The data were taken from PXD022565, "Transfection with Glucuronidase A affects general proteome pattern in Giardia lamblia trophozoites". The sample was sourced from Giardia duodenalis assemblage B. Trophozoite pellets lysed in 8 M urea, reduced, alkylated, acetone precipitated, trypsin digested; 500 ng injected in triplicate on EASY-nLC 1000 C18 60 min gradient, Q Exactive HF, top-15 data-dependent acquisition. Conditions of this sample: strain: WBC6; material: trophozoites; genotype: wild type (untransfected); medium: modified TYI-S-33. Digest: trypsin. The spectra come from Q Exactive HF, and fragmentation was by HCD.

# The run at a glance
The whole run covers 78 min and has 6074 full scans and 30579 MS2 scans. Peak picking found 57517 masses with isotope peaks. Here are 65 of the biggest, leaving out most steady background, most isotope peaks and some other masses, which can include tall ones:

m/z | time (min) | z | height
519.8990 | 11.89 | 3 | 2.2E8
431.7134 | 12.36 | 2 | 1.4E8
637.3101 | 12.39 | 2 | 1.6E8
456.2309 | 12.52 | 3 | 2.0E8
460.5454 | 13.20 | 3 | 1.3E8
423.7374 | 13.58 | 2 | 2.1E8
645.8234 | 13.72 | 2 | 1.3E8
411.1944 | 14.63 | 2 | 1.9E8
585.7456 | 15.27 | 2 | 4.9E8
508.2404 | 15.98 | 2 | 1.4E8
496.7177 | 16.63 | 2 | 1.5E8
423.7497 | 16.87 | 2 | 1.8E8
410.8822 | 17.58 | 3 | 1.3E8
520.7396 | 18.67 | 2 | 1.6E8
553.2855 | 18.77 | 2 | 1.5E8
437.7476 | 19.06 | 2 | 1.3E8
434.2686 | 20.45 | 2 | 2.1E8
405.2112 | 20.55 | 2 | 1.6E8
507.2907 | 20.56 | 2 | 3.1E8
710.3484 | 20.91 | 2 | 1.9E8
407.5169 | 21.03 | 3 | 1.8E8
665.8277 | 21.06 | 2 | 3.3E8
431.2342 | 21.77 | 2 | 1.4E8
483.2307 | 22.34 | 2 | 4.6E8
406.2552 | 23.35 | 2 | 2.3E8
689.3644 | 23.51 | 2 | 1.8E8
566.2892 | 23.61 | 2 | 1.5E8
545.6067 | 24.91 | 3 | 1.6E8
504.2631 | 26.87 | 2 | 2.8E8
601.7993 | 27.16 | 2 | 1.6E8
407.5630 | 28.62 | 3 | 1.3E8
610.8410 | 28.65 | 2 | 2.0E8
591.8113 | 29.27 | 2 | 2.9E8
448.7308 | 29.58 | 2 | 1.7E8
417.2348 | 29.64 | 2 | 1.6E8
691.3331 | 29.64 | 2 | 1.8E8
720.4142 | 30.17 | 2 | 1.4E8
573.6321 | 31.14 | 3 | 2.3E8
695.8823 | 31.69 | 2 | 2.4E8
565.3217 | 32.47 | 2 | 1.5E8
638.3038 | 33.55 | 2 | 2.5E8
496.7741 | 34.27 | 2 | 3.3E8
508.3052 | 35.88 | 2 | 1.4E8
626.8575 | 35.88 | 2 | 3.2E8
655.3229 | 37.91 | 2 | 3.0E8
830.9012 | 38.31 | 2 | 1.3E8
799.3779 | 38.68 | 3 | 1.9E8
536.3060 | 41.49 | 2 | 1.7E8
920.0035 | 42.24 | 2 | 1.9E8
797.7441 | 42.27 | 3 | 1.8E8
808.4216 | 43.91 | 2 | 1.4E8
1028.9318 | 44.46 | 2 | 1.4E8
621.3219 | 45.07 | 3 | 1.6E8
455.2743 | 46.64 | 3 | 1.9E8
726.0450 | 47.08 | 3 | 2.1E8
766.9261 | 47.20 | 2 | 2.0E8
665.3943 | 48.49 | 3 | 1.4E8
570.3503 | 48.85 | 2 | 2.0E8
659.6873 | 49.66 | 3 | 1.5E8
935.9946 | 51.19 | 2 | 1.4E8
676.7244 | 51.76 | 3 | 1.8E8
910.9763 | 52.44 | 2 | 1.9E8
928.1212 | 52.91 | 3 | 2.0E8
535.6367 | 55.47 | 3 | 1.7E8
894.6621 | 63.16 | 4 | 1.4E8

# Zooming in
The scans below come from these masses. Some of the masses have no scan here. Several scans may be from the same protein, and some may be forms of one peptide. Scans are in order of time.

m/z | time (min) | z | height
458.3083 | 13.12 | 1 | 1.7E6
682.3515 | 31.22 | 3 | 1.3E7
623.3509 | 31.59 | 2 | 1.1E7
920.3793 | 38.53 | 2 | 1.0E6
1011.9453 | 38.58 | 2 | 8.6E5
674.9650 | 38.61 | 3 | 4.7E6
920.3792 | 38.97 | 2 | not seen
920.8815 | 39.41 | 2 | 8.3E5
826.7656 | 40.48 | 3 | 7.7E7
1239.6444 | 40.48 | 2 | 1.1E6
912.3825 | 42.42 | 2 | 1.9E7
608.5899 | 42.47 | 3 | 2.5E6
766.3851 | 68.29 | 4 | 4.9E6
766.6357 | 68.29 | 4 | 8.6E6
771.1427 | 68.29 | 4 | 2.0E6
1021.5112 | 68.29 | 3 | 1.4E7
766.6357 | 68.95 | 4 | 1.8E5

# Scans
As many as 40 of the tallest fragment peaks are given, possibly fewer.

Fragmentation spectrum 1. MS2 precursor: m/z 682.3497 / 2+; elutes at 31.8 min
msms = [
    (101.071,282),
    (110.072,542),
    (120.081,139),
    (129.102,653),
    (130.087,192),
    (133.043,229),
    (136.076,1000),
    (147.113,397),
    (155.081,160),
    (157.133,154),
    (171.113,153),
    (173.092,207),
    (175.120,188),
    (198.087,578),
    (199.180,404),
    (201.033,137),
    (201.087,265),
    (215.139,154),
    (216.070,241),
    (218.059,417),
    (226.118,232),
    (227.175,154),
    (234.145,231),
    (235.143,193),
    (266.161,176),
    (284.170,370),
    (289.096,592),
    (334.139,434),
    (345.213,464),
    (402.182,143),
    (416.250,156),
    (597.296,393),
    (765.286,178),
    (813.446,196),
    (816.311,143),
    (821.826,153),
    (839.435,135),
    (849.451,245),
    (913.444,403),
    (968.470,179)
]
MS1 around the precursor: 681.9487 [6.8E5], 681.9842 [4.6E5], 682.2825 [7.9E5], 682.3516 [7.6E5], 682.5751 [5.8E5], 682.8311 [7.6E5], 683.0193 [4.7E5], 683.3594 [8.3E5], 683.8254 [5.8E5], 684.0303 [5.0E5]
Sequence: LGPQEYM(+15.99)IAPTK (very high, 99%)
Protein: phosphopyruvate hydratase (QR46_0277, A0A132P053)
Matched peaks: 136.08 Imm-Y; 129.10 y1-H2O; 345.21 y3; 147.11 y1; 597.30 y10(2+); 101.07 Imm-Q; 130.09 y1-NH3; 968.47 y8; 416.25 y4; 171.11 b2; 839.44 y7

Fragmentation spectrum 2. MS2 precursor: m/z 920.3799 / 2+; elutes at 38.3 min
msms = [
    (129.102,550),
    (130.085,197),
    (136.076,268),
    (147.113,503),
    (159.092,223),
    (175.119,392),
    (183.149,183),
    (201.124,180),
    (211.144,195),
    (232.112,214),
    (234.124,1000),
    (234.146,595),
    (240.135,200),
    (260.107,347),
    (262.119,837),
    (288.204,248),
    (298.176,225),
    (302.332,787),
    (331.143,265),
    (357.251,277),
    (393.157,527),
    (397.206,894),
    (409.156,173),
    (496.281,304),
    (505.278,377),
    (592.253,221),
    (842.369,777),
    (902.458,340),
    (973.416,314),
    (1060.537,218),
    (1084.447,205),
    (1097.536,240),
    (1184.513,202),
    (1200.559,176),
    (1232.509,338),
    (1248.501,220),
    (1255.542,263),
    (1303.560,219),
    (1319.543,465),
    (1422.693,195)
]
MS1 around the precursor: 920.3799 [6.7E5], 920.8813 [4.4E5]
Sequence: NFMQAM(+15.99)QMGC(+57.02)EVYSK (very high, 99%)
Protein: phosphopyruvate hydratase (QR46_0277, A0A132P053)
Matched peaks: 234.12 a2; 397.21 y3; 262.12 b2; 842.37 y7; 234.15 y2; 129.10 y1-H2O; 393.16 b3; 147.11 y1; 1319.54 y11; 260.11 int(MQ); 973.42 y8; 496.28 y4; 136.08 Imm-Y; 331.14 int(MQA); 1255.54 y11-CH4SO; 592.25 b5; 1248.50 y10; 232.11 int(MQ-CO); 1084.45 y9-NH3; 1184.51 y10-CH4SO; 130.09 y1-NH3

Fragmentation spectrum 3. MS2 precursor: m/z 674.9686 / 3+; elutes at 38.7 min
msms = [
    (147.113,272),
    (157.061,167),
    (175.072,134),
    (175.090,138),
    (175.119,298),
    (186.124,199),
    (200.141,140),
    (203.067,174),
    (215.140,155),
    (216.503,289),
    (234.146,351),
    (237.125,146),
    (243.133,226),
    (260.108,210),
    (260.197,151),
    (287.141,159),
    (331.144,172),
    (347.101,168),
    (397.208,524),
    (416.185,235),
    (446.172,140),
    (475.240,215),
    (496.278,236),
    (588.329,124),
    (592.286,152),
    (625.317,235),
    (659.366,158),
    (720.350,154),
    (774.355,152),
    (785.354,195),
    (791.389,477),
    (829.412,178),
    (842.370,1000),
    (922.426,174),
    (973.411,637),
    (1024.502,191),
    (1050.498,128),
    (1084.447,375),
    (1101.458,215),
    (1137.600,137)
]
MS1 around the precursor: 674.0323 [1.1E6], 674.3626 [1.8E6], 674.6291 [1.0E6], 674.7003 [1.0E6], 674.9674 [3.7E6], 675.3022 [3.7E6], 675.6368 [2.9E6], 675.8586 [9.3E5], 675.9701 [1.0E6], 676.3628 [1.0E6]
Compared with scan 2, the neutral mass is about 183.14 Da heavier. The peaks in common include scan 2's y1, y2, y3, y4, y7 and y8.
Sequence: AKNFMQAMQMGC(+57.02)EVYSK (very high, 99%)
Protein: phosphopyruvate hydratase (QR46_0277, A0A132P053)
Matched peaks: 842.37 y7; 973.41 y8; 397.21 y3; 791.39 b7; 1084.45 y9-NH3; 234.15 y2; 147.11 y1; 496.28 y4; 625.32 y5; 1101.46 y9; 260.11 int(MQ); 785.35 y6; 922.43 b8; 331.14 int(MQA); 347.10 int(GC(+57.02)E); 720.35 b6; 774.36 b7-NH3; 592.29 b5; 200.14 b2; 446.17 int(GC(+57.02)EV); 1050.50 b9

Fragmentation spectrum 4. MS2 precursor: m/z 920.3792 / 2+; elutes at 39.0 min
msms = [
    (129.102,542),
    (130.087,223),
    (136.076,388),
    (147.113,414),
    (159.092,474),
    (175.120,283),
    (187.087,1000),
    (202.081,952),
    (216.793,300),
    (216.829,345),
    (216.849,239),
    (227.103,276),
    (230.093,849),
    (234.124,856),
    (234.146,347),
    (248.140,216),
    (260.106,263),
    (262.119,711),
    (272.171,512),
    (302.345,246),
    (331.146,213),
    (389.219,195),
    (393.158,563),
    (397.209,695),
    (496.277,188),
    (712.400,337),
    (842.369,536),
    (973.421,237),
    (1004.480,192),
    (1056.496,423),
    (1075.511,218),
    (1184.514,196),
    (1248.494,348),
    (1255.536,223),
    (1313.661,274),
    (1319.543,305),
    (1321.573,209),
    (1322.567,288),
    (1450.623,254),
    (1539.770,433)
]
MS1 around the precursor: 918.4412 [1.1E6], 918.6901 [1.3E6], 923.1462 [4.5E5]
Same precursor as scan 2. Recurring here: scan 2's y1, y2, y3, y4, y7, y8, y10 and y11.
Sequence: NFMQAM(+15.99)QMGC(+57.02)EVYSK (high, 95%)
Protein: phosphopyruvate hydratase (QR46_0277, A0A132P053)
Matched peaks: 234.12 a2; 262.12 b2; 397.21 y3; 393.16 b3; 129.10 y1-H2O; 842.37 y7; 147.11 y1; 136.08 Imm-Y; 1248.49 y10; 234.15 y2; 1319.54 y11; 973.42 y8; 130.09 y1-NH3; 331.15 int(MQA); 1184.51 y10-CH4SO; 496.28 y4

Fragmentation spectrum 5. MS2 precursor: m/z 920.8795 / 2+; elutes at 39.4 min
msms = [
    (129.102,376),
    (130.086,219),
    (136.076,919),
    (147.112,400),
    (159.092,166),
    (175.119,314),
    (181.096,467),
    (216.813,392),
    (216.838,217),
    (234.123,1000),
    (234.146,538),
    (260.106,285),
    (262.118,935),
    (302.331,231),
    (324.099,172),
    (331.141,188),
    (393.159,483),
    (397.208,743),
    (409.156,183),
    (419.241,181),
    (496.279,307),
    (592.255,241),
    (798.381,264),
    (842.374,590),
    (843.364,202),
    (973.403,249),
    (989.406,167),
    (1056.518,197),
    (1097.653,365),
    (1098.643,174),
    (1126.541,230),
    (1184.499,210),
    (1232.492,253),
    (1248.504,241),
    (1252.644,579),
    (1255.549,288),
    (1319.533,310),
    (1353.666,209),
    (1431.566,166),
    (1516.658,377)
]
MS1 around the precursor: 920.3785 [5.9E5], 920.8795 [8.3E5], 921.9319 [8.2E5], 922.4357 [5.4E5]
Sequence: NFMQAMQM(+15.99)GC(+57.02)EVYSK isolated at M+1 (low, 55%) or NFMQAM(+15.99)QMGC(+57.02)EVYSK isolated at M+1 (low, 45%)
The peaks do not settle the modification site.
Protein: phosphopyruvate hydratase (QR46_0277, A0A132P053)
Matched peaks (first sequence): 234.12 a2; 262.12 b2; 136.08 Imm-Y; 397.21 y3; 842.37 y7; 234.15 y2; 393.16 b3; 147.11 y1; 129.10 y1-H2O; 1319.53 y11; 496.28 y4; 1255.55 y11-CH4SO; 260.11 int(MQ); 1248.50 y10; 592.26 b5; 130.09 y1-NH3; 1184.50 y10-CH4SO; 331.14 int(MQA); 989.41 y8

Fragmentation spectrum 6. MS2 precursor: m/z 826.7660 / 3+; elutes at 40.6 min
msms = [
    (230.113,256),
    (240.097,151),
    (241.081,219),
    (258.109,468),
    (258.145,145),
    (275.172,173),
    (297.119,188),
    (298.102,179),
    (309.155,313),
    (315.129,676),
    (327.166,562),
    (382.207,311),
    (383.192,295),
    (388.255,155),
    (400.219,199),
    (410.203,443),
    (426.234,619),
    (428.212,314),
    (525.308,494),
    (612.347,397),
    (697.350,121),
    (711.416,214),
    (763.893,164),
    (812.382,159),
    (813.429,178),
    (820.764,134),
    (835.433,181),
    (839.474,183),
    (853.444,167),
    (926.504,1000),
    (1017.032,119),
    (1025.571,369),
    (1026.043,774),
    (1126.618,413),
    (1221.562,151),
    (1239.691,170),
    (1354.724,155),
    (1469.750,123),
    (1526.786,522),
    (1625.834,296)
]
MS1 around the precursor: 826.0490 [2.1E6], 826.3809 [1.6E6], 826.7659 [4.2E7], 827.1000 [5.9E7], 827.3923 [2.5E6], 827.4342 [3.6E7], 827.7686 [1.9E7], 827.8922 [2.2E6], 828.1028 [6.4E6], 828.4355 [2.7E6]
Sequence: QEGLPTQVVGDDLTVSQVSHIQK (very high, 99%)
Protein: phosphopyruvate hydratase (QR46_0277, A0A132P053)
Matched peaks: 926.50 y8; 1026.04 y19(2+); 315.13 b3; 426.23 int(PTQV); 327.17 int(PTQ); 1526.79 y14; 525.31 y4; 258.11 b2; 410.20 b4-H2O; 1126.62 y10; 612.35 y5; 1025.57 y9; 428.21 b4; 309.16 int(PTQ-H2O); 1625.83 y15; 230.11 a2; 241.08 b2-NH3; 711.42 y6; 400.22 a4; 297.12 b3-H2O; 839.47 y7; 835.43 b8-H2O; 298.10 b3-NH3; 813.43 y15(2+); 275.17 y2; 1239.69 y11; 853.44 b8; 763.89 y14(2+); 1354.72 y12; 388.26 y3; 240.10 b2-H2O; 1221.56 b12-H2O; 258.15 y2-NH3; 820.76 prec-H2O(3+); 1469.75 y13; 1017.03 y19-H2O(2+)

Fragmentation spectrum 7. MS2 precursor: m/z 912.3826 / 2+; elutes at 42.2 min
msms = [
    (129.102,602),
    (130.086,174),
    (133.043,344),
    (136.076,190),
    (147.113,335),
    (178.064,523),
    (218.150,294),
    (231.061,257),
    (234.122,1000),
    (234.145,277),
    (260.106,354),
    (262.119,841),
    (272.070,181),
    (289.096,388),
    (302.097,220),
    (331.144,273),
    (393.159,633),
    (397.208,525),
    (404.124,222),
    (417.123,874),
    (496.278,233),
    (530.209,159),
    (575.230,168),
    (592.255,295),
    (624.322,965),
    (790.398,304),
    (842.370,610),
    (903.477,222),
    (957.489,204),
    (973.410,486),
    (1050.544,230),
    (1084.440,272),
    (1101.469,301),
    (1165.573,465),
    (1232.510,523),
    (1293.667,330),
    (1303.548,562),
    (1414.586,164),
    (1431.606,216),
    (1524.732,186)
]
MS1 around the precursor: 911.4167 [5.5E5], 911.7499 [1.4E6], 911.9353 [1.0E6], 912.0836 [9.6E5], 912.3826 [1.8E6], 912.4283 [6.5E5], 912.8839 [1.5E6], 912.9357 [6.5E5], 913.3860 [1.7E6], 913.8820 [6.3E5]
Against scan 4, the neutral mass is about 15.99 Da lighter. Recurring here: scan 4's b2, b3, y1, y2, y3, y4, y7 and y8. Moved by the same mass: scan 4's y10 to 1232.51, y11 to 1303.55.
Sequence: NFMQAMQMGC(+57.02)EVYSK (very high, 99%)
Protein: phosphopyruvate hydratase (QR46_0277, A0A132P053)
Matched peaks: 234.12 a2; 262.12 b2; 393.16 b3; 842.37 y7; 129.10 y1-H2O; 1303.55 y11; 397.21 y3; 1232.51 y10; 973.41 y8; 260.11 int(MQ); 133.04 Imm-C(cam); 147.11 y1; 1101.47 y9; 592.26 b5; 234.15 y2; 331.14 int(MQA); 1084.44 y9-NH3; 496.28 y4; 1431.61 y12; 136.08 Imm-Y; 130.09 y1-NH3; 575.23 b5-NH3; 1414.59 y12-NH3

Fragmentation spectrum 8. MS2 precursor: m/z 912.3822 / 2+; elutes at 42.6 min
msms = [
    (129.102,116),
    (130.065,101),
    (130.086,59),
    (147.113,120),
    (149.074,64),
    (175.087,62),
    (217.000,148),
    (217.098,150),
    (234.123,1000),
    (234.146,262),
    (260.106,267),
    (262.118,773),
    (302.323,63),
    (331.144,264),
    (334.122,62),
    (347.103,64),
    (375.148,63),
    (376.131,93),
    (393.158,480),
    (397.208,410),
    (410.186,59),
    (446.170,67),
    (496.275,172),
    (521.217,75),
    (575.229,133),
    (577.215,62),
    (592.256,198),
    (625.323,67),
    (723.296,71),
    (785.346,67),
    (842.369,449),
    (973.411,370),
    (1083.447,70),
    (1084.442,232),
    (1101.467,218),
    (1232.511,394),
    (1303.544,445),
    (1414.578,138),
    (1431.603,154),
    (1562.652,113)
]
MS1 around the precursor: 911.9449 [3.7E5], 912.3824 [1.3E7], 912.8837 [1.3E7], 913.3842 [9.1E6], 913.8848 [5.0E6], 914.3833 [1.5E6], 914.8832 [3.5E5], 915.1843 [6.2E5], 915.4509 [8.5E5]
The same precursor as scan 7 and at about the same time. Shared peaks include scan 7's y3, y4, y7, y8, y9, y10, y11 and y12.
Sequence: NFMQAMQMGC(+57.02)EVYSK (very high, 99%)
Protein: phosphopyruvate hydratase (QR46_0277, A0A132P053)
Matched peaks: 234.12 a2; 262.12 b2; 393.16 b3; 842.37 y7; 1303.54 y11; 397.21 y3; 1232.51 y10; 973.41 y8; 260.11 int(MQ); 331.14 int(MQA); 234.15 y2; 1084.44 y9-NH3; 1101.47 y9; 592.26 b5; 496.28 y4; 1431.60 y12; 1414.58 y12-NH3; 575.23 b5-NH3; 147.11 y1; 129.10 y1-H2O; 1562.65 y13; 376.13 b3-NH3; 521.22 b4; 723.30 b6; 785.35 y6; 446.17 int(GC(+57.02)EV); 625.32 y5; 347.10 int(GC(+57.02)E); 375.15 b3-H2O; 130.09 y1-NH3

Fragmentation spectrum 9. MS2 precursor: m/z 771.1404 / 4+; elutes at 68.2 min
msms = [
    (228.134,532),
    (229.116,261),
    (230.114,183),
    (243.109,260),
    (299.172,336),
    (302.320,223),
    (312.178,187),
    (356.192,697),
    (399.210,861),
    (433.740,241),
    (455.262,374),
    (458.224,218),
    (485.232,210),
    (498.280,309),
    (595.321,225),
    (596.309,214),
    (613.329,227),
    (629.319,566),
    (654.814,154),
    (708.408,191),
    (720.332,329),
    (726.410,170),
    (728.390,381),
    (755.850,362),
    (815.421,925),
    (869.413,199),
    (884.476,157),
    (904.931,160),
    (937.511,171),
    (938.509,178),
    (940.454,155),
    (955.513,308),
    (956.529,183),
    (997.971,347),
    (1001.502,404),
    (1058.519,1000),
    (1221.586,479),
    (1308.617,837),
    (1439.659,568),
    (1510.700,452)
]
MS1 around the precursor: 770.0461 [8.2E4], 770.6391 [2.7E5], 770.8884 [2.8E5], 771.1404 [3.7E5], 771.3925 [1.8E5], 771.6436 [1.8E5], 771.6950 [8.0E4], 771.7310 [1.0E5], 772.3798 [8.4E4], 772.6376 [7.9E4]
Sequence: INQVGTITGAIDAANLAM(+15.99)SYGWSVMVSHR isolated at M+3 (high, 95%)
Protein: phosphopyruvate hydratase (QR46_0277, A0A132P053)
Matched peaks: 1058.52 y9; 815.42 y7; 399.21 y3; 1308.62 y11; 356.19 b3; 629.32 y5; 228.13 b2; 1221.59 y10; 1001.50 y8; 728.39 y6; 455.26 b4; 299.17 int(ANL); 498.28 y4; 955.51 b10; 243.11 int(NQ); 613.33 b6; 595.32 b6-H2O; 596.31 b6-NH3; 708.41 b7-H2O; 312.18 y2; 230.11 int(TGA); 938.51 b10-H2O+i; 937.51 b10-H2O; 726.41 b7; 884.48 b9; 654.81 y11(2+)

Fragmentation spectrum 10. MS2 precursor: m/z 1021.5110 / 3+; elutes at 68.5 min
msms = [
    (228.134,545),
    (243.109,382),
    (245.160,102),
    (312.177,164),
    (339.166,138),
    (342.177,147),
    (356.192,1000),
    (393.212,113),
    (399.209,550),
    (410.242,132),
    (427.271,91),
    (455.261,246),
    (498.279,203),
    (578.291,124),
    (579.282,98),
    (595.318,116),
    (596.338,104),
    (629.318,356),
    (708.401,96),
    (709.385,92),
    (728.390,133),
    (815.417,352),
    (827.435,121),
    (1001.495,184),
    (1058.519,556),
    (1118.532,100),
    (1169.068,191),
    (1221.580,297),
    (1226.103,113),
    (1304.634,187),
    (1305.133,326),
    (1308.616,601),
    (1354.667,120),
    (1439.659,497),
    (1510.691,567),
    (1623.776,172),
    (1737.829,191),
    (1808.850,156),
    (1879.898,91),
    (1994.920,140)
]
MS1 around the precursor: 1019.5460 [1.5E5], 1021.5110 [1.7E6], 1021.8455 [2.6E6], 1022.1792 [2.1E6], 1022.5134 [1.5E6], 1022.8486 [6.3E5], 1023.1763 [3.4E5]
Sequence: INQVGTITGAIDAANLAMSYGWSVMVSHR (very high, 99%)
Protein: phosphopyruvate hydratase (QR46_0277, A0A132P053)
Matched peaks: 356.19 b3; 1308.62 y11; 1510.69 y13; 1058.52 y9; 399.21 y3; 228.13 b2; 1439.66 y12; 243.11 int(NQ); 629.32 y5; 815.42 y7; 1305.13 y25(2+)+i; 1221.58 y10; 455.26 b4; 498.28 y4; 1737.83 y15; 1169.07 y22(2+); 1304.63 y25(2+); 1001.50 y8; 1623.78 y14; 312.18 y2; 1808.85 y16; 342.18 int(NQV); 1994.92 y18; 339.17 b3-NH3; 728.39 y6; 595.32 b6-H2O; 1118.53 y21(2+); 708.40 b7-H2O; 709.39 b7-NH3; 1879.90 y17

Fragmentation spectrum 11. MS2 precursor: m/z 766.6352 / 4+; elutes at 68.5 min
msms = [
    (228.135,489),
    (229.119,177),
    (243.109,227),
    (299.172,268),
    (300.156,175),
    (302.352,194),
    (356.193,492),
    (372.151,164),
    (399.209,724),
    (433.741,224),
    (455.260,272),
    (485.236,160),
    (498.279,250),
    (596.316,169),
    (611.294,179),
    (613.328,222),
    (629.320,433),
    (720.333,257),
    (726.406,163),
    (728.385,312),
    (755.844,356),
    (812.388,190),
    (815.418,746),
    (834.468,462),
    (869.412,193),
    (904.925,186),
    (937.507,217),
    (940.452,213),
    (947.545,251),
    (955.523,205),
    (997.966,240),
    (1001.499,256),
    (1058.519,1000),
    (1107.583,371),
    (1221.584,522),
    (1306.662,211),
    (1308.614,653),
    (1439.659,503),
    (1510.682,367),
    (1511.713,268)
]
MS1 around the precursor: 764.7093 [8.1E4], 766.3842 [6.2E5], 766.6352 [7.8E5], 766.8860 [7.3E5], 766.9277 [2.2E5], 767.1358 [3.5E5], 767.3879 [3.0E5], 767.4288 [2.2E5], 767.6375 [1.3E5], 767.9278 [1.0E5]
Sequence: INQVGTITGAIDAANLAMSYGWSVMVSHR isolated at M+1 (very high, 99%)
Protein: phosphopyruvate hydratase (QR46_0277, A0A132P053)
Matched peaks: 1058.52 y9; 815.42 y7; 399.21 y3; 1308.61 y11; 1221.58 y10; 1439.66 y12; 356.19 b3; 228.14 b2; 629.32 y5; 1510.68 y13; 755.84 y13(2+); 728.39 y6; 455.26 b4; 299.17 int(ANL); 720.33 y12(2+); 1001.50 y8; 498.28 y4; 997.97 y18(2+); 243.11 int(NQ); 613.33 b6; 937.51 b10-H2O; 940.45 y17(2+); 955.52 b10; 869.41 y15(2+); 812.39 y14(2+); 904.93 y16(2+); 611.29 y10(2+); 229.12 int(ID); 300.16 int(AID); 372.15 int(DAAN); 726.41 b7

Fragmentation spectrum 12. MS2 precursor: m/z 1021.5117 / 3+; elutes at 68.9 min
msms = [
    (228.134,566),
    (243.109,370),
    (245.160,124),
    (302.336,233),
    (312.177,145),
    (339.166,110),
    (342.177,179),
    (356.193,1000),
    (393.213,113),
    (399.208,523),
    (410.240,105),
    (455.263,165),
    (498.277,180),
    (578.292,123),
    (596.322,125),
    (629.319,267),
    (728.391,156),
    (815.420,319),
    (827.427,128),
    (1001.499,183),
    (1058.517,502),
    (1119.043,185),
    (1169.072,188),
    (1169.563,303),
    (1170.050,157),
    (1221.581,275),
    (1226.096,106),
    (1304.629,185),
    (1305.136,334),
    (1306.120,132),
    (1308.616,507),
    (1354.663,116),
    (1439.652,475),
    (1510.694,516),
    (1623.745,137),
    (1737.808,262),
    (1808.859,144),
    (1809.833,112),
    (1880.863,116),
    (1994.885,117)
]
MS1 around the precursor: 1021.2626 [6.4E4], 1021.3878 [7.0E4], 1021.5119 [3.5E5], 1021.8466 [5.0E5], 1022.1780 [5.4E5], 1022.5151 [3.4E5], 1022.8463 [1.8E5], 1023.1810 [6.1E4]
Same precursor as scan 10 and at about the same time. Shared peaks include scan 10's y10, y11, y12, y13, y15, y16, y22(2+) and y25(2+).
Sequence: INQVGTITGAIDAANLAMSYGWSVMVSHR (very high, 99%)
Protein: phosphopyruvate hydratase (QR46_0277, A0A132P053)
Matched peaks: 356.19 b3; 228.13 b2; 399.21 y3; 1510.69 y13; 1308.62 y11; 1058.52 y9; 1439.65 y12; 243.11 int(NQ); 1305.14 y25(2+)+i; 815.42 y7; 1221.58 y10; 629.32 y5; 1737.81 y15; 1169.07 y22(2+); 1304.63 y25(2+); 1001.50 y8; 498.28 y4; 342.18 int(NQV); 455.26 b4; 728.39 y6; 312.18 y2; 1808.86 y16; 339.17 b3-NH3

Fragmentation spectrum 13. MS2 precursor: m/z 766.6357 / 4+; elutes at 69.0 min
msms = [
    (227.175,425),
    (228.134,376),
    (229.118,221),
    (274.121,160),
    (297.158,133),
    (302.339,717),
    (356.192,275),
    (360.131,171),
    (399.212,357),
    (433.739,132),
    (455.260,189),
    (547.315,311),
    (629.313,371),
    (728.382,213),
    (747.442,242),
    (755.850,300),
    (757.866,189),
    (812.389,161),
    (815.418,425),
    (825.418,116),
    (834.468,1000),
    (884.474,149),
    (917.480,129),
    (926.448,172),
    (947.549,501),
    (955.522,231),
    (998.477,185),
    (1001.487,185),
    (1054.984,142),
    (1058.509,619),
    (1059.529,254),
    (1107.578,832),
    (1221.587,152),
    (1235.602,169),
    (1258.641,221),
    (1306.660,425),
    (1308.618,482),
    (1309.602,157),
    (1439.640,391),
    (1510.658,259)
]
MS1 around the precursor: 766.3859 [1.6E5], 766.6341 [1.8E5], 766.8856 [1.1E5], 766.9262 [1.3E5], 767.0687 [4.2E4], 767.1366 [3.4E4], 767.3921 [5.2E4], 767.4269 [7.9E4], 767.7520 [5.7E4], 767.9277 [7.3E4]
Sequence: INQVGTITGAIDAANLAMSYGWSVMVSHR isolated at M+1 (high, 90%) or INQVGTITGAIDAAN(+0.98)LAMSYGWSVMVSHR (very low, 5%)
The 1 Da shift has two readings: isotope or deamidation.
Protein: phosphopyruvate hydratase (QR46_0277, A0A132P053)
Matched peaks (first sequence): 1058.51 y9; 1308.62 y11; 815.42 y7; 1439.64 y12; 228.13 b2; 629.31 y5; 399.21 y3; 755.85 y13(2+); 356.19 b3; 955.52 b10; 229.12 int(ID); 728.38 y6; 455.26 b4; 1001.49 y8; 812.39 y14(2+); 1221.59 y10; 884.47 b9

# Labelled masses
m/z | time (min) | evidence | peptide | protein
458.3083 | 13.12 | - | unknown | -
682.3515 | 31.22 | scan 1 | LGPQEYM(+15.99)IAPTK | phosphopyruvate hydratase (A0A132P053)
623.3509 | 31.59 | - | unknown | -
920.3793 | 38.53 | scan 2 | NFMQAM(+15.99)QMGC(+57.02)EVYSK | phosphopyruvate hydratase (A0A132P053)
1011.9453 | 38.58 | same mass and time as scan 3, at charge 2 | AKNFMQAMQMGC(+57.02)EVYSK | phosphopyruvate hydratase (A0A132P053)
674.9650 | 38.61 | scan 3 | AKNFMQAMQMGC(+57.02)EVYSK | phosphopyruvate hydratase (A0A132P053)
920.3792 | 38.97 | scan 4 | NFMQAM(+15.99)QMGC(+57.02)EVYSK | phosphopyruvate hydratase (A0A132P053)
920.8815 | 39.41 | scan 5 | NFMQAMQM(+15.99)GC(+57.02)EVYSK isolated at M+1 (site uncertain) | phosphopyruvate hydratase (A0A132P053)
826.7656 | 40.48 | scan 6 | QEGLPTQVVGDDLTVSQVSHIQK | phosphopyruvate hydratase (A0A132P053)
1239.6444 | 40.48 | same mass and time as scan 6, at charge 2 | QEGLPTQVVGDDLTVSQVSHIQK | phosphopyruvate hydratase (A0A132P053)
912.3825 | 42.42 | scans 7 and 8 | NFMQAMQMGC(+57.02)EVYSK | phosphopyruvate hydratase (A0A132P053)
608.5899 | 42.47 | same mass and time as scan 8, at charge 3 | NFMQAMQMGC(+57.02)EVYSK | phosphopyruvate hydratase (A0A132P053)
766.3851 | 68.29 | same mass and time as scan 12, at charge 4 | INQVGTITGAIDAANLAMSYGWSVMVSHR | phosphopyruvate hydratase (A0A132P053)
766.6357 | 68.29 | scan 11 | INQVGTITGAIDAANLAMSYGWSVMVSHR isolated at M+1 | phosphopyruvate hydratase (A0A132P053)
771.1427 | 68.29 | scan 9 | INQVGTITGAIDAANLAM(+15.99)SYGWSVMVSHR isolated at M+3 | phosphopyruvate hydratase (A0A132P053)
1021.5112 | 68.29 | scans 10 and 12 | INQVGTITGAIDAANLAMSYGWSVMVSHR | phosphopyruvate hydratase (A0A132P053)
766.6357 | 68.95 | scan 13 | INQVGTITGAIDAANLAMSYGWSVMVSHR isolated at M+1 | phosphopyruvate hydratase (A0A132P053)

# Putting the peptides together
- Scans 1, 2, 3, 4, 5, 6, 7, 8, 9, 10, 11, 12 and 13: 5 peptides of phosphopyruvate hydratase (QR46_0277, A0A132P053). These scans cover residues 175-203, 326-348 and 362-390 of its 445 residues.